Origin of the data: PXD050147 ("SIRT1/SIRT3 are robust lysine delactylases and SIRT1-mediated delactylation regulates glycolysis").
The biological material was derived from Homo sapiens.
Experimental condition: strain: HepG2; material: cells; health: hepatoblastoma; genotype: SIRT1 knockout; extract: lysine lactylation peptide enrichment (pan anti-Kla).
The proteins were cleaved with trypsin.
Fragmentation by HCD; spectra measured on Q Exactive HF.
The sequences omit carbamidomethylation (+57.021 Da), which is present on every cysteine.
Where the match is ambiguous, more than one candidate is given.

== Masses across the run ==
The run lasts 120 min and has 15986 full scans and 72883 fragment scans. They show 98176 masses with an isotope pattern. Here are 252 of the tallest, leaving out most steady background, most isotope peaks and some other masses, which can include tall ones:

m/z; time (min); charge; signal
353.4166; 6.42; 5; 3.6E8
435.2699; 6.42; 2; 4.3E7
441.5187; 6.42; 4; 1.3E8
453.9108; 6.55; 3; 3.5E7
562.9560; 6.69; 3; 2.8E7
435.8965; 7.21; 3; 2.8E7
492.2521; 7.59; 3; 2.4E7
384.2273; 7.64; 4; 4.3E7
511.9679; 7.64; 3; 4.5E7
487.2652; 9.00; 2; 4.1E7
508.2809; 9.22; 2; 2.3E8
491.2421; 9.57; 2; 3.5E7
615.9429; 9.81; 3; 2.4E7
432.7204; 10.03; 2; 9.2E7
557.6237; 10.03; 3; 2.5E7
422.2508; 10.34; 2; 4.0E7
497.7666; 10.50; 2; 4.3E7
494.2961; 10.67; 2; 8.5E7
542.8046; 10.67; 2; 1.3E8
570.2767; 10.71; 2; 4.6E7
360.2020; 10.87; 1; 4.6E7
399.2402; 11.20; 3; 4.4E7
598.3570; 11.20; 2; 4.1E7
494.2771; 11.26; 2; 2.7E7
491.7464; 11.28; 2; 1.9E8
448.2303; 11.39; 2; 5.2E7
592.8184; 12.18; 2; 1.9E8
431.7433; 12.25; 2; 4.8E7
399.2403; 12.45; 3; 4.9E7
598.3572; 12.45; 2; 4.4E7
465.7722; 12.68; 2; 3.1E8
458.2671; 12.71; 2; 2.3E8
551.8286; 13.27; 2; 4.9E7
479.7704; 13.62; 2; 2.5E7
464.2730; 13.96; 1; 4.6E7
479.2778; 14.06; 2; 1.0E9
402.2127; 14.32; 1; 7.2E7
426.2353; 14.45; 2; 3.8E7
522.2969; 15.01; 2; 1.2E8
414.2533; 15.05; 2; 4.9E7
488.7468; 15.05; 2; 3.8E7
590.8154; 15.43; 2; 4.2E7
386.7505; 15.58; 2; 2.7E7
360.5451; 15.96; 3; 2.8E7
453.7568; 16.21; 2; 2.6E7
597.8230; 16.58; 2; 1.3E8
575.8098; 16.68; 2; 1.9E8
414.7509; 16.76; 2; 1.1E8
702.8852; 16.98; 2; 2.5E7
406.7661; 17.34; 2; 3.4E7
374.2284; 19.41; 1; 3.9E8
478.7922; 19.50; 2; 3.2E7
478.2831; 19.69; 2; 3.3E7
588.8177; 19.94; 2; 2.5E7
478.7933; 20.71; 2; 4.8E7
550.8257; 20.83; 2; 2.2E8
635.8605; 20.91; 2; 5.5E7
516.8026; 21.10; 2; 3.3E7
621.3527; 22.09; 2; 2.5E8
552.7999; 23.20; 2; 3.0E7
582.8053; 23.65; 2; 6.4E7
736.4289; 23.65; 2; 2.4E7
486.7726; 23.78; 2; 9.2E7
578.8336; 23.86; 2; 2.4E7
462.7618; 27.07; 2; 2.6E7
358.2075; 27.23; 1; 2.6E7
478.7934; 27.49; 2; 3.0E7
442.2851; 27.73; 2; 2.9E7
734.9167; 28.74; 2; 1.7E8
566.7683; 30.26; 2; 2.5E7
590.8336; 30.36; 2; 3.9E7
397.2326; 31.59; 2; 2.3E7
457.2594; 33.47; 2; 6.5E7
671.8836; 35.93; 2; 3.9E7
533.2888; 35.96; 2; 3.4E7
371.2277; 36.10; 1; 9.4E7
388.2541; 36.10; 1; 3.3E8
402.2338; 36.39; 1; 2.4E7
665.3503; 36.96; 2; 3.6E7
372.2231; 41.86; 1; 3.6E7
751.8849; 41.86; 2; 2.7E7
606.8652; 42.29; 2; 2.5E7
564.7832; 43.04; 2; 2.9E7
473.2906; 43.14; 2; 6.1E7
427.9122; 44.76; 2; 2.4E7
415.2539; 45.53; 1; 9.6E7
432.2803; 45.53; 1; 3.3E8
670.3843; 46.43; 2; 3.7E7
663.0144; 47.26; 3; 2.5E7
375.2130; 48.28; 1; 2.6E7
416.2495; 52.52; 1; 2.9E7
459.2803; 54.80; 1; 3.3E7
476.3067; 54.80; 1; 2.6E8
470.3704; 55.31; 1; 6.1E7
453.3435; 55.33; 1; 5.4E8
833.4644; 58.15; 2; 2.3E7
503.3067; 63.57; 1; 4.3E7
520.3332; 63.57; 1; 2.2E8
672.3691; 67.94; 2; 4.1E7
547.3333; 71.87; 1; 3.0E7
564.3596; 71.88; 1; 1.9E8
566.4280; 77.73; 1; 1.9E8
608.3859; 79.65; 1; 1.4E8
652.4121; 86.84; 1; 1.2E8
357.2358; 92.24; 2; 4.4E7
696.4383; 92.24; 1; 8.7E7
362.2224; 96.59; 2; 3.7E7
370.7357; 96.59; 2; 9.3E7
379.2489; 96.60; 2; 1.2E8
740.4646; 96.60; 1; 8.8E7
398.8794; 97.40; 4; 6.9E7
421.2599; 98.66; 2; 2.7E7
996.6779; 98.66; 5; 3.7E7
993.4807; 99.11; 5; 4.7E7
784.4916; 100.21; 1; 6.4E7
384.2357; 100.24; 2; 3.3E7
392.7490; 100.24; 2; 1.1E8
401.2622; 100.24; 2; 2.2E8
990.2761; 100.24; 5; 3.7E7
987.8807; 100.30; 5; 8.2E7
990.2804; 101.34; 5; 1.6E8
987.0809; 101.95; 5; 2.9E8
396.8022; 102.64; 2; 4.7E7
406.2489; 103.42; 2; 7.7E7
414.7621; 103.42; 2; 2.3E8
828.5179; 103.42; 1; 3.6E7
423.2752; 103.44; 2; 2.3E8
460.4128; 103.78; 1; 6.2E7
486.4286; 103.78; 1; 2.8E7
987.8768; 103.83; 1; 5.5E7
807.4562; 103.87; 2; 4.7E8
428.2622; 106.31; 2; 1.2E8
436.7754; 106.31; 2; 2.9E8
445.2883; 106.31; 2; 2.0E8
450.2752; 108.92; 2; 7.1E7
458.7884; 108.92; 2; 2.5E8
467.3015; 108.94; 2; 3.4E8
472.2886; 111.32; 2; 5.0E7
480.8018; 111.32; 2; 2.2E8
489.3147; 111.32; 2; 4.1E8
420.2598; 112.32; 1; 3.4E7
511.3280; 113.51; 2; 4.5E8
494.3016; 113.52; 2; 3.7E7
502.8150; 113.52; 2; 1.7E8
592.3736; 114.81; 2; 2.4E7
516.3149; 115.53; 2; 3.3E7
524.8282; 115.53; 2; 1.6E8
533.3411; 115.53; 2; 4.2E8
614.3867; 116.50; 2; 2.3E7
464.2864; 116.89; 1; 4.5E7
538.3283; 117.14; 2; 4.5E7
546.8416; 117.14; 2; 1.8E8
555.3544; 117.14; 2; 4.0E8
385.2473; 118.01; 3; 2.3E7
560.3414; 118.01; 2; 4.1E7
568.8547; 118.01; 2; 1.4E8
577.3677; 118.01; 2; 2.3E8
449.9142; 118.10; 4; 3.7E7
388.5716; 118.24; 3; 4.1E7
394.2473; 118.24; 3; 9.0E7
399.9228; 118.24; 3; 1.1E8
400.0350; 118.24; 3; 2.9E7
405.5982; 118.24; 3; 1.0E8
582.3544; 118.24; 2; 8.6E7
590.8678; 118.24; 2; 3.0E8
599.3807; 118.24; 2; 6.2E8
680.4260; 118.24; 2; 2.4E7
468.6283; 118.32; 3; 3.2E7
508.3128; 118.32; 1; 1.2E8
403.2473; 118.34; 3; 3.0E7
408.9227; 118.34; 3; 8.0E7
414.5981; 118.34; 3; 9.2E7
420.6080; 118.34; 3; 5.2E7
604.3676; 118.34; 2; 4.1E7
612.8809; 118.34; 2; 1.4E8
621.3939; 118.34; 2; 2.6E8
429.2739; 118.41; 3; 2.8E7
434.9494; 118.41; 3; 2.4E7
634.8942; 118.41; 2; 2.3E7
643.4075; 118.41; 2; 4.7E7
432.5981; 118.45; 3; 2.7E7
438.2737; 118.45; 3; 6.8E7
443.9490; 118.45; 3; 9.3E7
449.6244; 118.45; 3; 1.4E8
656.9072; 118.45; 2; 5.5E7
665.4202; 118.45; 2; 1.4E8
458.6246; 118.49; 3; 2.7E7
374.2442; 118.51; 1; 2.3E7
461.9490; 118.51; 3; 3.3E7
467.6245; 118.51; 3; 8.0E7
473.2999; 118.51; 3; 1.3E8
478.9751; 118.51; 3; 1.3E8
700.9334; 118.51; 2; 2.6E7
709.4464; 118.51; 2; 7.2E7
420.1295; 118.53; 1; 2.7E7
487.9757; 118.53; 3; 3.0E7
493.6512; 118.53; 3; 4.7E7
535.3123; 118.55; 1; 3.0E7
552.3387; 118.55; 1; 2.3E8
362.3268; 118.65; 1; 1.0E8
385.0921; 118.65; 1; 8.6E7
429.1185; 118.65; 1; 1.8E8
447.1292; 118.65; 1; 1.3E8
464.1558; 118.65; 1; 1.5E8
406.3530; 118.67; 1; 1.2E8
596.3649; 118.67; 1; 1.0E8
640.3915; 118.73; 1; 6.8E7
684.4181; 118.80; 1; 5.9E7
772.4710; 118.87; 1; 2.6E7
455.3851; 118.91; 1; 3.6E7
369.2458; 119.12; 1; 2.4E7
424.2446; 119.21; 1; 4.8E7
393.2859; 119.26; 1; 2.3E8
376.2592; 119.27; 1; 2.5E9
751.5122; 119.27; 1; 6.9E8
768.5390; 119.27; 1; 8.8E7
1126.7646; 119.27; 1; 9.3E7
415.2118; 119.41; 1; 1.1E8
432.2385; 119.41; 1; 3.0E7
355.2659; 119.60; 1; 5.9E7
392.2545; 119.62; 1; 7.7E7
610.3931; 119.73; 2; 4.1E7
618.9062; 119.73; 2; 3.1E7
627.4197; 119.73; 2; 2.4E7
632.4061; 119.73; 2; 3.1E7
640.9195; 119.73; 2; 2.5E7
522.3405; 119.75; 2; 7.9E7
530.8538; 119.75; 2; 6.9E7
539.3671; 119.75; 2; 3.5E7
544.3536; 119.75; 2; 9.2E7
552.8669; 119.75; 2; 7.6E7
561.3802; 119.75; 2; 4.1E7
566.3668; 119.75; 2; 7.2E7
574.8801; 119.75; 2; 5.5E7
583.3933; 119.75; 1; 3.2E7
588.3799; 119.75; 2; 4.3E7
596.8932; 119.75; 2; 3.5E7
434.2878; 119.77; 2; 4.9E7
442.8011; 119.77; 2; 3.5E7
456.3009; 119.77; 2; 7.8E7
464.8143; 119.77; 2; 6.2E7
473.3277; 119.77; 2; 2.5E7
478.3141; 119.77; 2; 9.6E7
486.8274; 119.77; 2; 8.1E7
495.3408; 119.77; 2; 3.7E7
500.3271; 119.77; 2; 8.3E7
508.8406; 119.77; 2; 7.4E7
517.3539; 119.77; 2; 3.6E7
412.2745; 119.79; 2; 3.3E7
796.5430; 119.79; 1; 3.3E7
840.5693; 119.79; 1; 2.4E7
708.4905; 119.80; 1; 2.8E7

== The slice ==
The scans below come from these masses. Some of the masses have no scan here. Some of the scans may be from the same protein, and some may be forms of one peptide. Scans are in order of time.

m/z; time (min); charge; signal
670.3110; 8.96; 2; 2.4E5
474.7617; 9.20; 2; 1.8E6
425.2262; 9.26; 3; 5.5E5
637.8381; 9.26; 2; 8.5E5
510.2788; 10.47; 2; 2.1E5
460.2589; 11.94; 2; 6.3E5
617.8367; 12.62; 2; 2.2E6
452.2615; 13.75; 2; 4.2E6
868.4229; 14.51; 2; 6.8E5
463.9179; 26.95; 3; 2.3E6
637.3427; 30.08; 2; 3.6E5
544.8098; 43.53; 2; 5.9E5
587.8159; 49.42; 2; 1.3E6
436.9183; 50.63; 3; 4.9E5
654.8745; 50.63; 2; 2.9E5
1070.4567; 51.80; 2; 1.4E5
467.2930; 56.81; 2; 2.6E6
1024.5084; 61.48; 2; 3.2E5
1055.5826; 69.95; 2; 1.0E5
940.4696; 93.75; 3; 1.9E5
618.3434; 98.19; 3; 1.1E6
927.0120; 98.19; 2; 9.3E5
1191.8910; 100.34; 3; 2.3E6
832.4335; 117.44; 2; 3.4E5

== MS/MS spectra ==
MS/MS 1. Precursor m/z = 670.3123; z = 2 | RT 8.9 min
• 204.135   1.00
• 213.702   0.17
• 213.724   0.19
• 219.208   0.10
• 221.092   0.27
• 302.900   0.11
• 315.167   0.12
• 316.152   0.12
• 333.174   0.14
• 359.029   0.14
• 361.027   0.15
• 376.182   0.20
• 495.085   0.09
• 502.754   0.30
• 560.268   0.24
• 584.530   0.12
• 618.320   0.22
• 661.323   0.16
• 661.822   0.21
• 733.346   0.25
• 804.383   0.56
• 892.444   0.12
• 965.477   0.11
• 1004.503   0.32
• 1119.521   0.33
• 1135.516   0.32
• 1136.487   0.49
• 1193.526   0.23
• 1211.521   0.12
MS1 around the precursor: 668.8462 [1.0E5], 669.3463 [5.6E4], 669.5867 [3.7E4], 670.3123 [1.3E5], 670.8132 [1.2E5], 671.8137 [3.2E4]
Possible peptides:
- GYDK[+72.0211]ADREEGK, probability 0.75
- none of these, probability 0.25
From: Polyglutamine-binding protein 1 (PQBP1, O60828), if the peptide is right
Explained peaks:
m/z 204.14: y2
m/z 804.38: y7
m/z 1136.49: b9
m/z 1119.52: y9
m/z 1004.50: y8
m/z 502.75: y8++
m/z 221.09: b2
m/z 733.35: y6
m/z 560.27: y9++
m/z 618.32: y5
m/z 333.17: y3
m/z 316.15: y3-NH3
m/z 315.17: y3-H2O

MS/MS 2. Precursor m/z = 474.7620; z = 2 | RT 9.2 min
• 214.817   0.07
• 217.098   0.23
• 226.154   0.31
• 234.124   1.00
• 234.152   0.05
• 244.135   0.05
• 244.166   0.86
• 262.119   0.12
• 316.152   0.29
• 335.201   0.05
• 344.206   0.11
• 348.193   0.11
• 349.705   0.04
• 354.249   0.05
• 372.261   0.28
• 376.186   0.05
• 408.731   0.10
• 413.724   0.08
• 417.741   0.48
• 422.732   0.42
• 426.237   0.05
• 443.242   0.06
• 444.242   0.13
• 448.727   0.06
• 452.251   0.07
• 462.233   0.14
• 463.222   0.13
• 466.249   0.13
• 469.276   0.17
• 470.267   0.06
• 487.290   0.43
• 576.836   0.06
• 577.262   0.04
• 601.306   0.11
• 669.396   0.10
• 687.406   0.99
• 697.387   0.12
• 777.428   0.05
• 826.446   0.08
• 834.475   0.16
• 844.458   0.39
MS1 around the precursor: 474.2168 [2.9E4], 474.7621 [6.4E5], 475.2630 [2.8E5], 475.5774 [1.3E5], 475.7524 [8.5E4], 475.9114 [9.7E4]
Possible peptides:
- NFK[+72.0211]DKPK, probability 0.75
- none of these, probability 0.25
From: Cullin-4B (CUL4B, Q13620), if the peptide is right
Explained peaks:
m/z 234.12: a2
m/z 687.41: y5
m/z 244.17: y2
m/z 417.74: y6++
m/z 487.29: y4
m/z 226.15: y2-H2O
m/z 316.15: internal K[+72.0211]D
m/z 372.26: y3
m/z 469.28: y4-H2O
m/z 834.48: y6
m/z 462.23: b3
m/z 466.25: p-NH3++
m/z 463.22: internal FK[+72.0211]D
m/z 262.12: b2
m/z 348.19: internal FK[+72.0211]
m/z 344.21: y5++
m/z 669.40: y5-H2O
m/z 408.73: y6-H2O++
m/z 470.27: y4-NH3
m/z 335.20: y5-H2O++
m/z 354.25: y3-H2O
m/z 577.26: b4

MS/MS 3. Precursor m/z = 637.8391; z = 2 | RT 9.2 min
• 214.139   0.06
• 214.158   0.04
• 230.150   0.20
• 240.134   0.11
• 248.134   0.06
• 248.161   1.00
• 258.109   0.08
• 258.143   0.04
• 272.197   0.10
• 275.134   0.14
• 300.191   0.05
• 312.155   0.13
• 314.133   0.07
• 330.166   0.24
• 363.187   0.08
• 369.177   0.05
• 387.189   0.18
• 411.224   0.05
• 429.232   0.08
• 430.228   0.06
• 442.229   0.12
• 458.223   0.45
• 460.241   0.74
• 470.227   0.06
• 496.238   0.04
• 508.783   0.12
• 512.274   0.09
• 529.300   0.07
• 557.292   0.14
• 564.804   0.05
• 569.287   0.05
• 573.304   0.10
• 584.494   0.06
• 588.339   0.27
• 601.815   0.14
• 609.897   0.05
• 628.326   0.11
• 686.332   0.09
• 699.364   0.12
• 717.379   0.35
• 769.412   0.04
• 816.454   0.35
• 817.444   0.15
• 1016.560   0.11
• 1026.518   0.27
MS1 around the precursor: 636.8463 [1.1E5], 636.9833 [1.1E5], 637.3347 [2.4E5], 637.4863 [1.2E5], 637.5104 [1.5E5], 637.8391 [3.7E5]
Possible peptides:
- AGEK[+72.0211]VEKPDTK via the M+1 peak, probability 0.90
From: Large ribosomal subunit protein eL6 (RPL6, Q02878)
Explained peaks:
m/z 248.16: y2
m/z 460.24: y4
m/z 458.22: b4
m/z 717.38: y6
m/z 816.45: y7
m/z 588.34: y5
m/z 1026.52: b9
m/z 330.17: internal EK[+72.0211]
m/z 230.15: y2-H2O
m/z 387.19: internal GEK[+72.0211]
m/z 557.29: b5
m/z 601.82: y10++
m/z 312.16: internal EK[+72.0211]-H2O
m/z 699.36: y6-H2O
m/z 508.78: y8++
m/z 442.23: y4-H2O
m/z 628.33: p-H2O++
m/z 240.13: internal EK-H2O
m/z 1016.56: y8
m/z 573.30: y9++
m/z 272.20: internal K[+72.0211]V-CO
m/z 686.33: b6
m/z 429.23: internal EK[+72.0211]V
m/z 363.19: y3
m/z 258.11: b3
m/z 529.30: a5
m/z 314.13: internal PDT
m/z 430.23: a4
m/z 470.23: internal EKPD
m/z 300.19: internal K[+72.0211]V
m/z 369.18: internal GEK[+72.0211]-H2O
m/z 411.22: internal EK[+72.0211]V-H2O
m/z 258.14: internal EK

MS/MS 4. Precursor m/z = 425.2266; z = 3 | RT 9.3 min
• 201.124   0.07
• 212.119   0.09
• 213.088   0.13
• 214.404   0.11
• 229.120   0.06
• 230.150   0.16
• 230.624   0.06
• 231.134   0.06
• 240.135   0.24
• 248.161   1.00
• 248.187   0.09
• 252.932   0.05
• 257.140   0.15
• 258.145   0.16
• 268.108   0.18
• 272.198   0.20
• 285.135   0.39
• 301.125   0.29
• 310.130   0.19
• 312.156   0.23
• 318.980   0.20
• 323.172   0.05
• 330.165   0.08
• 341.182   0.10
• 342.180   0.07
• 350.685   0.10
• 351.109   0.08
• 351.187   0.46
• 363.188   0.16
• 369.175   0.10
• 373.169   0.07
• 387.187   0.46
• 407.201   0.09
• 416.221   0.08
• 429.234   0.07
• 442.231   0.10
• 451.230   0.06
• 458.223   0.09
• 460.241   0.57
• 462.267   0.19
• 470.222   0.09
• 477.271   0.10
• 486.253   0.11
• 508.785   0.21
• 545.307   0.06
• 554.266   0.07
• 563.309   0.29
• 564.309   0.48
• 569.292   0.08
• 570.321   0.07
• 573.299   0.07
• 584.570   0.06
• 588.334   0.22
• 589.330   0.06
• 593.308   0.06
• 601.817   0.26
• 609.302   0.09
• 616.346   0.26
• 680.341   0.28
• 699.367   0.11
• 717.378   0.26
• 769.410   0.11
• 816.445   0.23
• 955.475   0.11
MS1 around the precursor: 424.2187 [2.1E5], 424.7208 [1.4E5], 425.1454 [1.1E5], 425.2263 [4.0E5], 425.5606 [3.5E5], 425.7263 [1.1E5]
Possible peptides:
- AGEK[+72.0211]VEKPDTK, probability 0.75
- none of these, probability 0.25
From: Large ribosomal subunit protein eL6 (RPL6, Q02878), if the peptide is right
Explained peaks:
m/z 248.16: y2
m/z 460.24: y4
m/z 387.19: internal GEK[+72.0211]
m/z 601.82: y10++
m/z 717.38: y6
m/z 816.45: y7
m/z 588.33: y5
m/z 508.79: y8++
m/z 363.19: y3
m/z 230.15: y2-H2O
m/z 486.25: internal GEK[+72.0211]V
m/z 699.37: y6-H2O
m/z 369.18: internal GEK[+72.0211]-H2O
m/z 341.18: internal KPD
m/z 442.23: y4-H2O
m/z 470.22: internal EKPD
m/z 458.22: b4
m/z 570.32: y5-H2O
m/z 429.23: internal EK[+72.0211]V
m/z 593.31: y10-NH3++
m/z 230.62: y4++
m/z 231.13: y2-NH3

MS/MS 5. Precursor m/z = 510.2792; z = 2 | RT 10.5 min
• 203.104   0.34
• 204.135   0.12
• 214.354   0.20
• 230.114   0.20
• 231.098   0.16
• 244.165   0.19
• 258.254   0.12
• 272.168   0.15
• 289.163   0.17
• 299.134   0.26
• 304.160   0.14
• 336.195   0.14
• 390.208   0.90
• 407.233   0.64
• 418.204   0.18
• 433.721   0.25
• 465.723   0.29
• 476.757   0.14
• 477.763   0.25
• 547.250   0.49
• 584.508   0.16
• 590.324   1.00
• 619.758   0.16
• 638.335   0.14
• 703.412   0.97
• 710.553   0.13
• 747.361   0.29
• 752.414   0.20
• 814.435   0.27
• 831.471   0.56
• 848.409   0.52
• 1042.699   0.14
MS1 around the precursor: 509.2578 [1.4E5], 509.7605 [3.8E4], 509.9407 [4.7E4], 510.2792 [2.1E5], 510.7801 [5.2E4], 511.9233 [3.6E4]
Possible peptides:
- STQLK[+72.0211]TNR, probability 0.90
From: Condensin complex subunit 3 (NCAPG, Q9BPX3)
Explained peaks:
m/z 590.32: y4
m/z 703.41: y5
m/z 390.21: y3
m/z 407.23: y6-H2O++
m/z 831.47: y6
m/z 299.13: b3-H2O
m/z 230.11: internal TQ
m/z 289.16: y2

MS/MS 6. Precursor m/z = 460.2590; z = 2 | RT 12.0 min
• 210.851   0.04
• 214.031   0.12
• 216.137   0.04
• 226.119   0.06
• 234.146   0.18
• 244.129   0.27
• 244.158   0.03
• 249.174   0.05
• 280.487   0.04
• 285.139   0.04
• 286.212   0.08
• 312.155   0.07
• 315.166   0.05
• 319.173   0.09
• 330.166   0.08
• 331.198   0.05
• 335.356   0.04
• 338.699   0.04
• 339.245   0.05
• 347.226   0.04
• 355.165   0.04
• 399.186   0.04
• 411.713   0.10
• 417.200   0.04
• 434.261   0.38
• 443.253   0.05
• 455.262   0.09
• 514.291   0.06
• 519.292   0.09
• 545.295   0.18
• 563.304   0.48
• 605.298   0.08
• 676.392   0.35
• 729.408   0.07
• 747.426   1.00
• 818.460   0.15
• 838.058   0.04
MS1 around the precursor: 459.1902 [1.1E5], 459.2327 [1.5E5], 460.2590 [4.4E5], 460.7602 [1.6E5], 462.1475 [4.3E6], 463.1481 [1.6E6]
Possible peptides:
- TAALEK[+72.0211]SK, probability 0.75
- none of these, probability 0.25
From: Condensin complex subunit 3 (NCAPG, Q9BPX3), if the peptide is right
Explained peaks:
m/z 747.43: y6
m/z 563.30: y4
m/z 434.26: y3
m/z 676.39: y5
m/z 244.13: b3
m/z 545.30: y4-H2O
m/z 234.15: y2
m/z 818.46: y7
m/z 330.17: internal EK[+72.0211]
m/z 312.16: internal EK[+72.0211]-H2O
m/z 729.41: y6-H2O
m/z 226.12: b3-H2O
m/z 514.29: internal ALEK[+72.0211]
m/z 443.25: internal LEK[+72.0211]
m/z 399.19: internal EK[+72.0211]S-H2O
m/z 417.20: internal EK[+72.0211]S
m/z 216.14: a3
m/z 338.70: y5++

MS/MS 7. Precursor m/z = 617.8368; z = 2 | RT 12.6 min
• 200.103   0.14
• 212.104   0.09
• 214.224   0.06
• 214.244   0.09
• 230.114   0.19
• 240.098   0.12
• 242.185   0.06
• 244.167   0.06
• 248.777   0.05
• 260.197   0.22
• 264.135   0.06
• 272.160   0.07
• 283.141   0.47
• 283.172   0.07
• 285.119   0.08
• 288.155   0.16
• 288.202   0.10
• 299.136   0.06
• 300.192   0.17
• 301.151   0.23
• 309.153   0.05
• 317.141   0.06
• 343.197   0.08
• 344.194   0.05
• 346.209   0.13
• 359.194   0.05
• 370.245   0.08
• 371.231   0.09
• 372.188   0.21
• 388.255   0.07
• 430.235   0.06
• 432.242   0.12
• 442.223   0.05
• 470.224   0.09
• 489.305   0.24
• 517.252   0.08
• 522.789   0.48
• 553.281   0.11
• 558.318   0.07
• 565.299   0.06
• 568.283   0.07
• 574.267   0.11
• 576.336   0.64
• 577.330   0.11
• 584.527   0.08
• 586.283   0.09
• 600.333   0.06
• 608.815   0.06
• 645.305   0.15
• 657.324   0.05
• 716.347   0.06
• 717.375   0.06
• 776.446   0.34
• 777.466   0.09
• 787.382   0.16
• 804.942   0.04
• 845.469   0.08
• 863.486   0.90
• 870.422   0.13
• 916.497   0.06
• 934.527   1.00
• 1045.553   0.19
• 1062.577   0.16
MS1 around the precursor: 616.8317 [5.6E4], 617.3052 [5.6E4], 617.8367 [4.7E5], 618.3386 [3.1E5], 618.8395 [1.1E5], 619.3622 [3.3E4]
Possible peptides:
- ATQASK[+72.0211]STQLK, probability 0.75
- none of these, probability 0.25
From: Condensin complex subunit 3 (NCAPG, Q9BPX3), if the peptide is right
Explained peaks:
m/z 934.53: y8
m/z 863.49: y7
m/z 576.34: y5
m/z 522.79: y9-H2O++
m/z 283.14: b3-H2O
m/z 776.45: y6
m/z 489.31: y4
m/z 301.15: b3
m/z 260.20: y2
m/z 372.19: b4
m/z 1045.55: y9-NH3
m/z 230.11: internal TQ
m/z 1062.58: y9
m/z 288.16: internal SK[+72.0211]
m/z 200.10: internal QA
m/z 432.24: y7++
m/z 371.23: y3-NH3
m/z 212.10: internal TQ-H2O
m/z 370.25: y3-H2O
m/z 343.20: internal TQL
m/z 845.47: y7-H2O
m/z 388.26: y3
m/z 558.32: y5-H2O
m/z 916.50: y8-H2O
m/z 242.19: y2-H2O
m/z 359.19: internal ASK[+72.0211]
m/z 344.19: a4

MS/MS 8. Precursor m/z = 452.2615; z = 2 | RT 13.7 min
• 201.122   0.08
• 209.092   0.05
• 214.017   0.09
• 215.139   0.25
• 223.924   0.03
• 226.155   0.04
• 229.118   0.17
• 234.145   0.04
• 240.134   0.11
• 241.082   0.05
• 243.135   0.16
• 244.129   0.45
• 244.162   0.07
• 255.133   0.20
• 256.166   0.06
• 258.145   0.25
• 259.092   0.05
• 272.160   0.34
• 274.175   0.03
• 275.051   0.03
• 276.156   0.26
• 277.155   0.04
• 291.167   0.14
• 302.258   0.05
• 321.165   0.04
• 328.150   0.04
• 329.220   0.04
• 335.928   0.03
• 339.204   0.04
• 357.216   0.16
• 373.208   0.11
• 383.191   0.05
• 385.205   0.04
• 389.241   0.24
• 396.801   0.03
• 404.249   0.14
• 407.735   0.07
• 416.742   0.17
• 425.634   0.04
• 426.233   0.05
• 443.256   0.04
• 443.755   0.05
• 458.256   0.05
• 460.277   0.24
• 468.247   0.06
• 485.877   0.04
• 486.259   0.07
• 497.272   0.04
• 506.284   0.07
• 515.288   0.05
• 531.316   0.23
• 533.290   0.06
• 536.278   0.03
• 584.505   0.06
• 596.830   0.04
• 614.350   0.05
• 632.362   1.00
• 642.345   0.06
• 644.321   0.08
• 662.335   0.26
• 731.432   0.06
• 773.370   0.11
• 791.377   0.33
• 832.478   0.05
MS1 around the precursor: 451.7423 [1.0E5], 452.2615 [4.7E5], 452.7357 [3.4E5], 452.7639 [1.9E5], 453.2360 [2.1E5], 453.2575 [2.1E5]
Possible peptides:
- AK[+72.0211]TAALEK, probability 0.75
- none of these, probability 0.25
From: Condensin complex subunit 3 (NCAPG, Q9BPX3), if the peptide is right
Explained peaks:
m/z 632.36: y6
m/z 244.13: internal TAA
m/z 272.16: b2
m/z 276.16: y2
m/z 215.14: internal LE-CO
m/z 258.15: b5++
m/z 389.24: y3
m/z 460.28: y4
m/z 531.32: y5
m/z 255.13: b2-NH3
m/z 416.74: y7++
m/z 243.14: internal LE
m/z 357.22: internal TAAL
m/z 373.21: b3
m/z 407.74: y7-H2O++
m/z 256.17: internal AAL
m/z 614.35: y6-H2O
m/z 426.23: b4-H2O
m/z 515.29: b5
m/z 832.48: y7
m/z 497.27: b5-H2O
m/z 443.26: p-H2O++

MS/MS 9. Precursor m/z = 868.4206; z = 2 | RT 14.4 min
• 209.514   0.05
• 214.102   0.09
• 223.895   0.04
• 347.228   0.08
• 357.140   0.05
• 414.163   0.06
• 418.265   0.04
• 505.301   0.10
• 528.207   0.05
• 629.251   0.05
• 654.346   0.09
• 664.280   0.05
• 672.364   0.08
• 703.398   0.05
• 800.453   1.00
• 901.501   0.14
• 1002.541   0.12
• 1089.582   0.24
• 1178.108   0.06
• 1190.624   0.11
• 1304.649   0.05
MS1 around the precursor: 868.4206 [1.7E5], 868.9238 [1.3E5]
Possible peptides:
- SATDGNTSTTPPTSAK[+72.0211]K, probability 0.75
- none of these, probability 0.25
From: Cullin-4B (CUL4B, Q13620), if the peptide is right
Explained peaks:
m/z 800.45: y7
m/z 1089.58: y10
m/z 901.50: y8
m/z 1002.54: y9
m/z 1190.62: y11
m/z 505.30: y4
m/z 654.35: internal PPTSAK[+72.0211]
m/z 347.23: y2
m/z 414.16: b5-H2O
m/z 703.40: y6
m/z 357.14: b4-H2O
m/z 629.25: b7-H2O
m/z 528.21: b6-H2O
m/z 1304.65: y12
m/z 418.27: y3

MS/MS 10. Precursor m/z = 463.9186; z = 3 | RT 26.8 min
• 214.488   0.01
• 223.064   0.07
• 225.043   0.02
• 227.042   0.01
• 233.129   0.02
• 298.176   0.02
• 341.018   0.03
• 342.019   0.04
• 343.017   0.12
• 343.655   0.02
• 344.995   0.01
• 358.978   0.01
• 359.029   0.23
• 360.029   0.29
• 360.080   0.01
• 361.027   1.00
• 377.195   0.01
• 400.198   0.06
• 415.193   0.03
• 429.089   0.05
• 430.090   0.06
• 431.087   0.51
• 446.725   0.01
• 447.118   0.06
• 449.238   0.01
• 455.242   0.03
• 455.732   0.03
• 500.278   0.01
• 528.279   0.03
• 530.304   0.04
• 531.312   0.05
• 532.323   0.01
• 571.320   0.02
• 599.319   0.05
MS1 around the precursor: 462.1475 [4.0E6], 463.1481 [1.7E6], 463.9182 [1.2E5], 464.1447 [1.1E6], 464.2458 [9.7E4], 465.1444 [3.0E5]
Possible peptides:
- REELAPYPKSK[+72.0211], probability 0.25
- REELAPYPK[+72.0211]SK, probability 0.15
- none of these, probability 0.60
From: Polyglutamine-binding protein 1 (PQBP1, O60828), if the peptide is right
Explained peaks, assuming the first:
m/z 531.31: y4
m/z 599.32: b5
m/z 528.28: b4
m/z 415.19: b3
m/z 571.32: a5

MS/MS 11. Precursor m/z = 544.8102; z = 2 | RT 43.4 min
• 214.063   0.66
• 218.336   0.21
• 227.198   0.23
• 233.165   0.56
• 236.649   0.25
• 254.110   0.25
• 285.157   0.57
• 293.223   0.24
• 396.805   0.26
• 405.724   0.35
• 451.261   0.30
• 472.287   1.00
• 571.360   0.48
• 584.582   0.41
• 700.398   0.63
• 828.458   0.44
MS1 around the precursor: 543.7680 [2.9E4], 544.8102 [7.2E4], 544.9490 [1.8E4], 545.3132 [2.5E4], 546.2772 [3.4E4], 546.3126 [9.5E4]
Possible peptides:
- LFQEVPK[+72.0211]R, probability 0.90
From: Homeobox protein cut-like 1 (CUX1, P39880)
Explained peaks:
m/z 472.29: y3
m/z 700.40: y5
m/z 233.17: a2
m/z 571.36: y4
m/z 828.46: y6
m/z 405.72: y6-H2O++

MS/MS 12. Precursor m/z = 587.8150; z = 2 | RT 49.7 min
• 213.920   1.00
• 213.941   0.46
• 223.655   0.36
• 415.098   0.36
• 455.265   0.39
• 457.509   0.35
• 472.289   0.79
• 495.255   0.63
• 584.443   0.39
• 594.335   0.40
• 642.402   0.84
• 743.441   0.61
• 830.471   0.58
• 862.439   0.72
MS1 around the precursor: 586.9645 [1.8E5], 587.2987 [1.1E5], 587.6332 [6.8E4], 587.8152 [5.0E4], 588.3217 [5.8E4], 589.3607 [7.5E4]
Possible peptides:
- GTWSTGLPK[+72.0211]R, probability 0.40
- none of these, probability 0.60
From: Polyglutamine-binding protein 1 (PQBP1, O60828), if the peptide is right
Explained peaks:
m/z 642.40: y5
m/z 472.29: y3
m/z 743.44: y6
m/z 830.47: y7
m/z 455.27: y3-NH3

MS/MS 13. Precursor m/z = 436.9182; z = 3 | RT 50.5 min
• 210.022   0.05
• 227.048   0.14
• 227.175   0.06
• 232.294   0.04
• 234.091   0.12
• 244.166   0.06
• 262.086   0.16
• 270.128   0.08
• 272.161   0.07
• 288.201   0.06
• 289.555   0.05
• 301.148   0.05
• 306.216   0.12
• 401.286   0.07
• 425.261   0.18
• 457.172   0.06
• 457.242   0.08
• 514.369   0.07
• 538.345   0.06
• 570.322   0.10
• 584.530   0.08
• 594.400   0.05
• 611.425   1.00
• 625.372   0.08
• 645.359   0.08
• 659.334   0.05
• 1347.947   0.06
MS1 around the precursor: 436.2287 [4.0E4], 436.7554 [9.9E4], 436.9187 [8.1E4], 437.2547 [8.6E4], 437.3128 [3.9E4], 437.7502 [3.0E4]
Possible peptides:
- K[+72.0211]AANLNSIIHR, probability 0.85
- none of these, probability 0.15
From: Homeobox protein cut-like 1 (CUX1, P39880)
Explained peaks:
m/z 425.26: y3
m/z 570.32: b5
m/z 625.37: y5
m/z 457.24: b4
m/z 272.16: b2
m/z 538.35: y4
m/z 244.17: a2

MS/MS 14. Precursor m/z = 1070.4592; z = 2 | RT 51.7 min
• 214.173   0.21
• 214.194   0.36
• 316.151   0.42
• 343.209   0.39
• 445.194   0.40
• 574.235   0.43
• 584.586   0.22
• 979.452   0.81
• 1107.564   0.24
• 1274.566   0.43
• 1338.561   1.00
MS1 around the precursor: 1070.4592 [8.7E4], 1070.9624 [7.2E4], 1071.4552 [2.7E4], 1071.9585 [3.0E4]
Possible peptides:
- K[+72.0211]DEELDPM[+15.9949]DPSSYSDAPR, probability 0.40
- none of these, probability 0.60
From: Polyglutamine-binding protein 1 (PQBP1, O60828), if the peptide is right
Explained peaks:
m/z 1338.56: y12
m/z 979.45: y9
m/z 574.24: b4
m/z 1274.57: y12-CH4SO
m/z 316.15: b2
m/z 445.19: b3
m/z 343.21: y3

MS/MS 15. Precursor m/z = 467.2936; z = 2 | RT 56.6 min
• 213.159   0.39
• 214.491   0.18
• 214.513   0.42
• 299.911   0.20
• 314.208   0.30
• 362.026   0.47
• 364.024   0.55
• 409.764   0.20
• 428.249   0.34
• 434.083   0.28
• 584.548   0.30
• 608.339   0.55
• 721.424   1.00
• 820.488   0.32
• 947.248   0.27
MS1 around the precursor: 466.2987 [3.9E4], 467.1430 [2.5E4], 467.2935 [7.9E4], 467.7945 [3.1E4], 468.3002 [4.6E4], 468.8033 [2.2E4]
Possible peptides:
- LVIK[+72.0211]NFK, probability 0.70
- LVIKNFK[+72.0211], probability 0.05
- none of these, probability 0.25
From: Cullin-4B (CUL4B, Q13620), if the peptide is right
Explained peaks, assuming the first:
m/z 721.42: y5
m/z 608.34: y4
m/z 213.16: b2
m/z 428.25: internal IK[+72.0211]N
m/z 820.49: y6

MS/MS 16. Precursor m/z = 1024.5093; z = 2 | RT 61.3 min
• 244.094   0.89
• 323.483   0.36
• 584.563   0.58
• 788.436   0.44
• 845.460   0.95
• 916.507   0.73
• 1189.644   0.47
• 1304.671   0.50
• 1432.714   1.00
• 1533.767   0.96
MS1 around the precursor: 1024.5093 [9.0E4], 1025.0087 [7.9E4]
Possible peptides:
- NEAK[+72.0211]TGADTTAAGPLFQQR, probability 0.40
- none of these, probability 0.60
From: Polyglutamine-binding protein 1 (PQBP1, O60828), if the peptide is right
Explained peaks:
m/z 1432.71: y14
m/z 1533.77: y15
m/z 845.46: y7
m/z 244.09: b2
m/z 916.51: y8
m/z 1304.67: y12
m/z 1189.64: y11
m/z 788.44: y6

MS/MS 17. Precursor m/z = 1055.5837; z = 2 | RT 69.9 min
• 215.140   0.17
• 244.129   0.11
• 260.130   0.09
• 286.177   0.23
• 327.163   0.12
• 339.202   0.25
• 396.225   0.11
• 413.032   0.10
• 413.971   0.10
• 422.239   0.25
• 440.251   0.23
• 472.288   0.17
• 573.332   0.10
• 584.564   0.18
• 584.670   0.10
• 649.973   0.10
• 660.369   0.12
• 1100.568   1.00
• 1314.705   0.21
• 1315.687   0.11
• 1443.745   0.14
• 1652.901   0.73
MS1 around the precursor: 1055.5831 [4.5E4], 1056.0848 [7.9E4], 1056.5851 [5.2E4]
Possible peptides:
- TIAATPIQTLPQSQSTPK[+72.0211]R, probability 0.40
- none of these, probability 0.60
From: POU domain, class 2, transcription factor 1 (POU2F1, P14859), if the peptide is right
Explained peaks:
m/z 1100.57: y9
m/z 1652.90: y14
m/z 339.20: b4-H2O
m/z 286.18: b3
m/z 440.25: b5-H2O
m/z 1314.71: y11
m/z 215.14: b2
m/z 472.29: y3
m/z 660.37: y5
m/z 244.13: internal AAT
m/z 573.33: y4

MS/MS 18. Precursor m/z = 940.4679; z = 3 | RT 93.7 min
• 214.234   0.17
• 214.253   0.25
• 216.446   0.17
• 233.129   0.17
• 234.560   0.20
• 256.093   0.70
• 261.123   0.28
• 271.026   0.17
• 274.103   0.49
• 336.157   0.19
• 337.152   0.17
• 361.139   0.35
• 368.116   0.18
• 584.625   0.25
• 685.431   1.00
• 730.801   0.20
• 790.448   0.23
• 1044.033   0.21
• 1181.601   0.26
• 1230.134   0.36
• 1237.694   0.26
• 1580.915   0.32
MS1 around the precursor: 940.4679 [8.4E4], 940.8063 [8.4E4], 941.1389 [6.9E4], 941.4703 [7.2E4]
Possible peptides:
- DSASPSTSSFCLGVSVAASSHVPIQK[+72.0211]K, probability 0.35
- none of these, probability 0.65
From: Cullin-4B (CUL4B, Q13620), if the peptide is right
Explained peaks:
m/z 685.43: y5
m/z 256.09: b3-H2O
m/z 274.10: b3
m/z 1230.13: y23++
m/z 361.14: b4
m/z 1237.69: y11
m/z 1181.60: y22++
m/z 790.45: y15++
m/z 1044.03: y19++

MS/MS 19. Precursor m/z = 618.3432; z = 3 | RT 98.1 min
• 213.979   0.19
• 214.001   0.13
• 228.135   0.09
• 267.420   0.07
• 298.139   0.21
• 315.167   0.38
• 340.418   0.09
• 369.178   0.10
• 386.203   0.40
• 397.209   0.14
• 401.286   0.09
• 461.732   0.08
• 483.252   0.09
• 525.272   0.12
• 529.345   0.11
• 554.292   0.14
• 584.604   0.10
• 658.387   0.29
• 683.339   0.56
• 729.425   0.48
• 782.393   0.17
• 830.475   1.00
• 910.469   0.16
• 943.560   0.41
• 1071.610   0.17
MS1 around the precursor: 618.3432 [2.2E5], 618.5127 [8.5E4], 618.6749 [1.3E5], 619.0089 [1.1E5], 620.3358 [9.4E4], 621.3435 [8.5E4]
Possible peptides:
- NK[+72.0211]APAEVQITAEQLLR, probability 0.85
- none of these, probability 0.15
From: Crooked neck-like protein 1 (CRNKL1, Q9BZJ0)
Explained peaks:
m/z 830.48: y7
m/z 683.34: b6
m/z 729.43: y6
m/z 943.56: y8
m/z 386.20: b3
m/z 315.17: b2
m/z 658.39: y5
m/z 298.14: b2-NH3
m/z 782.39: b7
m/z 1071.61: y9
m/z 910.47: b8
m/z 397.21: internal PAEV
m/z 554.29: b5
m/z 529.35: y4
m/z 369.18: b3-NH3
m/z 228.14: internal VQ
m/z 483.25: b4
m/z 401.29: y3

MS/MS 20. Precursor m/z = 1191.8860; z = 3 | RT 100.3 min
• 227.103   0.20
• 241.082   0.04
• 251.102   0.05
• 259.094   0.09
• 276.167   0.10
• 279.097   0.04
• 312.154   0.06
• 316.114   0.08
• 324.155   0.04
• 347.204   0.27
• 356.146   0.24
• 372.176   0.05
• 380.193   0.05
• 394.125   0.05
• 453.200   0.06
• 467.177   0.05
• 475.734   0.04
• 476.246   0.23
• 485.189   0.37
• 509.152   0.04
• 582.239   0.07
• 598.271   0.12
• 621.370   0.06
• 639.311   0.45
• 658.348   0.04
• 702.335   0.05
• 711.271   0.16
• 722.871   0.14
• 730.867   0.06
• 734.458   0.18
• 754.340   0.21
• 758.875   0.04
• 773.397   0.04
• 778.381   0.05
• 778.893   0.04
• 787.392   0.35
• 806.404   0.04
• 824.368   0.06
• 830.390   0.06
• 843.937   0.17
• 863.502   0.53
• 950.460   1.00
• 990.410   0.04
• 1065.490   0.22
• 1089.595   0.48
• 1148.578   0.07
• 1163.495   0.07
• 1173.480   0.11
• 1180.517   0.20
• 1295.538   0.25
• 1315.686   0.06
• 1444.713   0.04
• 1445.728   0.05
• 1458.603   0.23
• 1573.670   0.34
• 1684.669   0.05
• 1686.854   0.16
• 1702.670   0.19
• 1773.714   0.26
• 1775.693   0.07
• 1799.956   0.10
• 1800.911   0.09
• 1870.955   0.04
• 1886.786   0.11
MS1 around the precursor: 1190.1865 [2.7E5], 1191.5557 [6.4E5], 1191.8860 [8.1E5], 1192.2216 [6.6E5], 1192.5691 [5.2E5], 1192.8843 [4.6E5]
Possible peptides:
- GILK[+72.0211]HLEPEPEEEIIAEDYDDDPVDYEATR via the M+1 peak, probability 0.90
From: Polyglutamine-binding protein 1 (PQBP1, O60828)
Explained peaks:
m/z 950.46: y8
m/z 863.50: b7
m/z 1089.60: b9
m/z 639.31: y5
m/z 485.19: internal EPEE
m/z 787.39: b13++
m/z 347.20: y3
m/z 1773.71: y15
m/z 1295.54: y11
m/z 356.15: internal EPE
m/z 476.25: y4
m/z 1458.60: y12
m/z 1065.49: y9
m/z 754.34: y6
m/z 227.10: internal EP
m/z 1180.52: y10
m/z 1702.67: y14
m/z 734.46: b6
m/z 843.94: b14++
m/z 1686.85: b14
m/z 722.87: b12++
m/z 598.27: internal PEEEI
m/z 1886.79: y16
m/z 276.17: y2
m/z 1799.96: b15
m/z 259.09: internal EE
m/z 316.11: internal AED
m/z 1163.50: y10-NH3
m/z 582.24: y10-NH3++
m/z 621.37: b5
m/z 312.15: internal DPV
m/z 453.20: internal EPEP
m/z 1315.69: b11
m/z 372.18: internal EEI
m/z 380.19: internal HLE
m/z 778.38: b13-H2O++
m/z 1684.67: y14-H2O
m/z 394.13: internal DYD
m/z 251.10: internal DY-CO
m/z 658.35: b11++
m/z 475.73: y8++
m/z 279.10: internal DY
m/z 241.08: internal EE-H2O
m/z 509.15: internal DYDD
m/z 324.16: internal PEP

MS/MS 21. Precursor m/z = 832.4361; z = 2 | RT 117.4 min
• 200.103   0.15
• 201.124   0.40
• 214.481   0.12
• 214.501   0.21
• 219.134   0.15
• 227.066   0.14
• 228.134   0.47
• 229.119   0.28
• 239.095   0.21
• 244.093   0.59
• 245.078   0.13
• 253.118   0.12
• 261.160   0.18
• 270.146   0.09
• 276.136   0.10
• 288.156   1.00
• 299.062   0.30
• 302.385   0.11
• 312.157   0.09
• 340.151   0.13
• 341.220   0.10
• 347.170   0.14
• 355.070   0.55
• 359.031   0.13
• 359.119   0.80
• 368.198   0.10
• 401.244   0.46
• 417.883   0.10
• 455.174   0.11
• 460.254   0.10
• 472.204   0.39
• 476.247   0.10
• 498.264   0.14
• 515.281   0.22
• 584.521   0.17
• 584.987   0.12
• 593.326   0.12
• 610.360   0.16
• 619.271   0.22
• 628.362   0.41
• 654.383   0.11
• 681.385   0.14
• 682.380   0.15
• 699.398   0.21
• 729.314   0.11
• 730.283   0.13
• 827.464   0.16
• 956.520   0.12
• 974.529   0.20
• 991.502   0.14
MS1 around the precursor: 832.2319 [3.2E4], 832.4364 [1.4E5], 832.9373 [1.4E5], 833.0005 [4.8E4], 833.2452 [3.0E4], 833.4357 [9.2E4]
Possible peptides:
- SK[+72.0211]LNLAQFLNEDLS, probability 0.75
- none of these, probability 0.25
From: Condensin complex subunit 3 (NCAPG, Q9BPX3), if the peptide is right
Explained peaks:
m/z 288.16: b2
m/z 359.12: internal NED
m/z 401.24: b3
m/z 628.36: b5
m/z 201.12: y2-H2O
m/z 472.20: internal LNED
m/z 515.28: b4
m/z 699.40: b6
m/z 974.53: b8
m/z 610.36: b5-H2O
m/z 827.46: b7
m/z 219.13: y2
m/z 682.38: b6-NH3
m/z 681.39: b6-H2O
m/z 498.26: b4-NH3
m/z 347.17: internal AQF
m/z 956.52: b8-H2O
m/z 341.22: internal LNL
m/z 460.25: internal LAQF
m/z 270.15: b2-H2O

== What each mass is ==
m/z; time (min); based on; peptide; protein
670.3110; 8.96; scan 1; GYDK[+72.0211]ADREEGK (uncertain); PQBP1, if the peptide is right
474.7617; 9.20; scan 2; NFK[+72.0211]DKPK (uncertain); CUL4B, if the peptide is right
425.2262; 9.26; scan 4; AGEK[+72.0211]VEKPDTK (uncertain); RPL6, if the peptide is right
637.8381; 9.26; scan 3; AGEK[+72.0211]VEKPDTK via the M+1 peak; RPL6
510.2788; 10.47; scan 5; STQLK[+72.0211]TNR; NCAPG
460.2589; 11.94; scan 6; TAALEK[+72.0211]SK (uncertain); NCAPG, if the peptide is right
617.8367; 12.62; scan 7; ATQASK[+72.0211]STQLK (uncertain); NCAPG, if the peptide is right
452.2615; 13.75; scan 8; AK[+72.0211]TAALEK (uncertain); NCAPG, if the peptide is right
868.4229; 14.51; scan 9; SATDGNTSTTPPTSAK[+72.0211]K (uncertain); CUL4B, if the peptide is right
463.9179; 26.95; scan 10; REELAPYPKSK[+72.0211] (only a guess); PQBP1, if the peptide is right
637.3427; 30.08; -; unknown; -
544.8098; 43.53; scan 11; LFQEVPK[+72.0211]R; CUX1
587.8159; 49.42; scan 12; GTWSTGLPK[+72.0211]R (only a guess); PQBP1, if the peptide is right
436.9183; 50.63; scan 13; K[+72.0211]AANLNSIIHR; CUX1
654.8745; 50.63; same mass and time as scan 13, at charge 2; K[+72.0211]AANLNSIIHR; CUX1
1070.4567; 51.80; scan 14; K[+72.0211]DEELDPM[+15.9949]DPSSYSDAPR (only a guess); PQBP1, if the peptide is right
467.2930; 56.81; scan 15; LVIK[+72.0211]NFK (uncertain); CUL4B, if the peptide is right
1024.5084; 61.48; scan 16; NEAK[+72.0211]TGADTTAAGPLFQQR (only a guess); PQBP1, if the peptide is right
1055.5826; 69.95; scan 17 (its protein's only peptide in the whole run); TIAATPIQTLPQSQSTPK[+72.0211]R (only a guess); POU2F1, if the peptide is right (rests on one peptide)
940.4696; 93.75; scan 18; DSASPSTSSFCLGVSVAASSHVPIQK[+72.0211]K (only a guess); CUL4B, if the peptide is right
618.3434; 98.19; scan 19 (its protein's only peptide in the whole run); NK[+72.0211]APAEVQITAEQLLR; CRNKL1 (rests on one peptide)
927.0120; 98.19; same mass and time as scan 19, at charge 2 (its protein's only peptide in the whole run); NK[+72.0211]APAEVQITAEQLLR; CRNKL1 (rests on one peptide)
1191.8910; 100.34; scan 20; GILK[+72.0211]HLEPEPEEEIIAEDYDDDPVDYEATR via the M+1 peak; PQBP1
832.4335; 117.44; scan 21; SK[+72.0211]LNLAQFLNEDLS (uncertain); NCAPG, if the peptide is right

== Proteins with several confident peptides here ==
- Scans 11 and 13: 2 peptides of Homeobox protein cut-like 1 (CUX1, P39880). These scans cover residues 641-648 and 1480-1490 of its 1505 residues.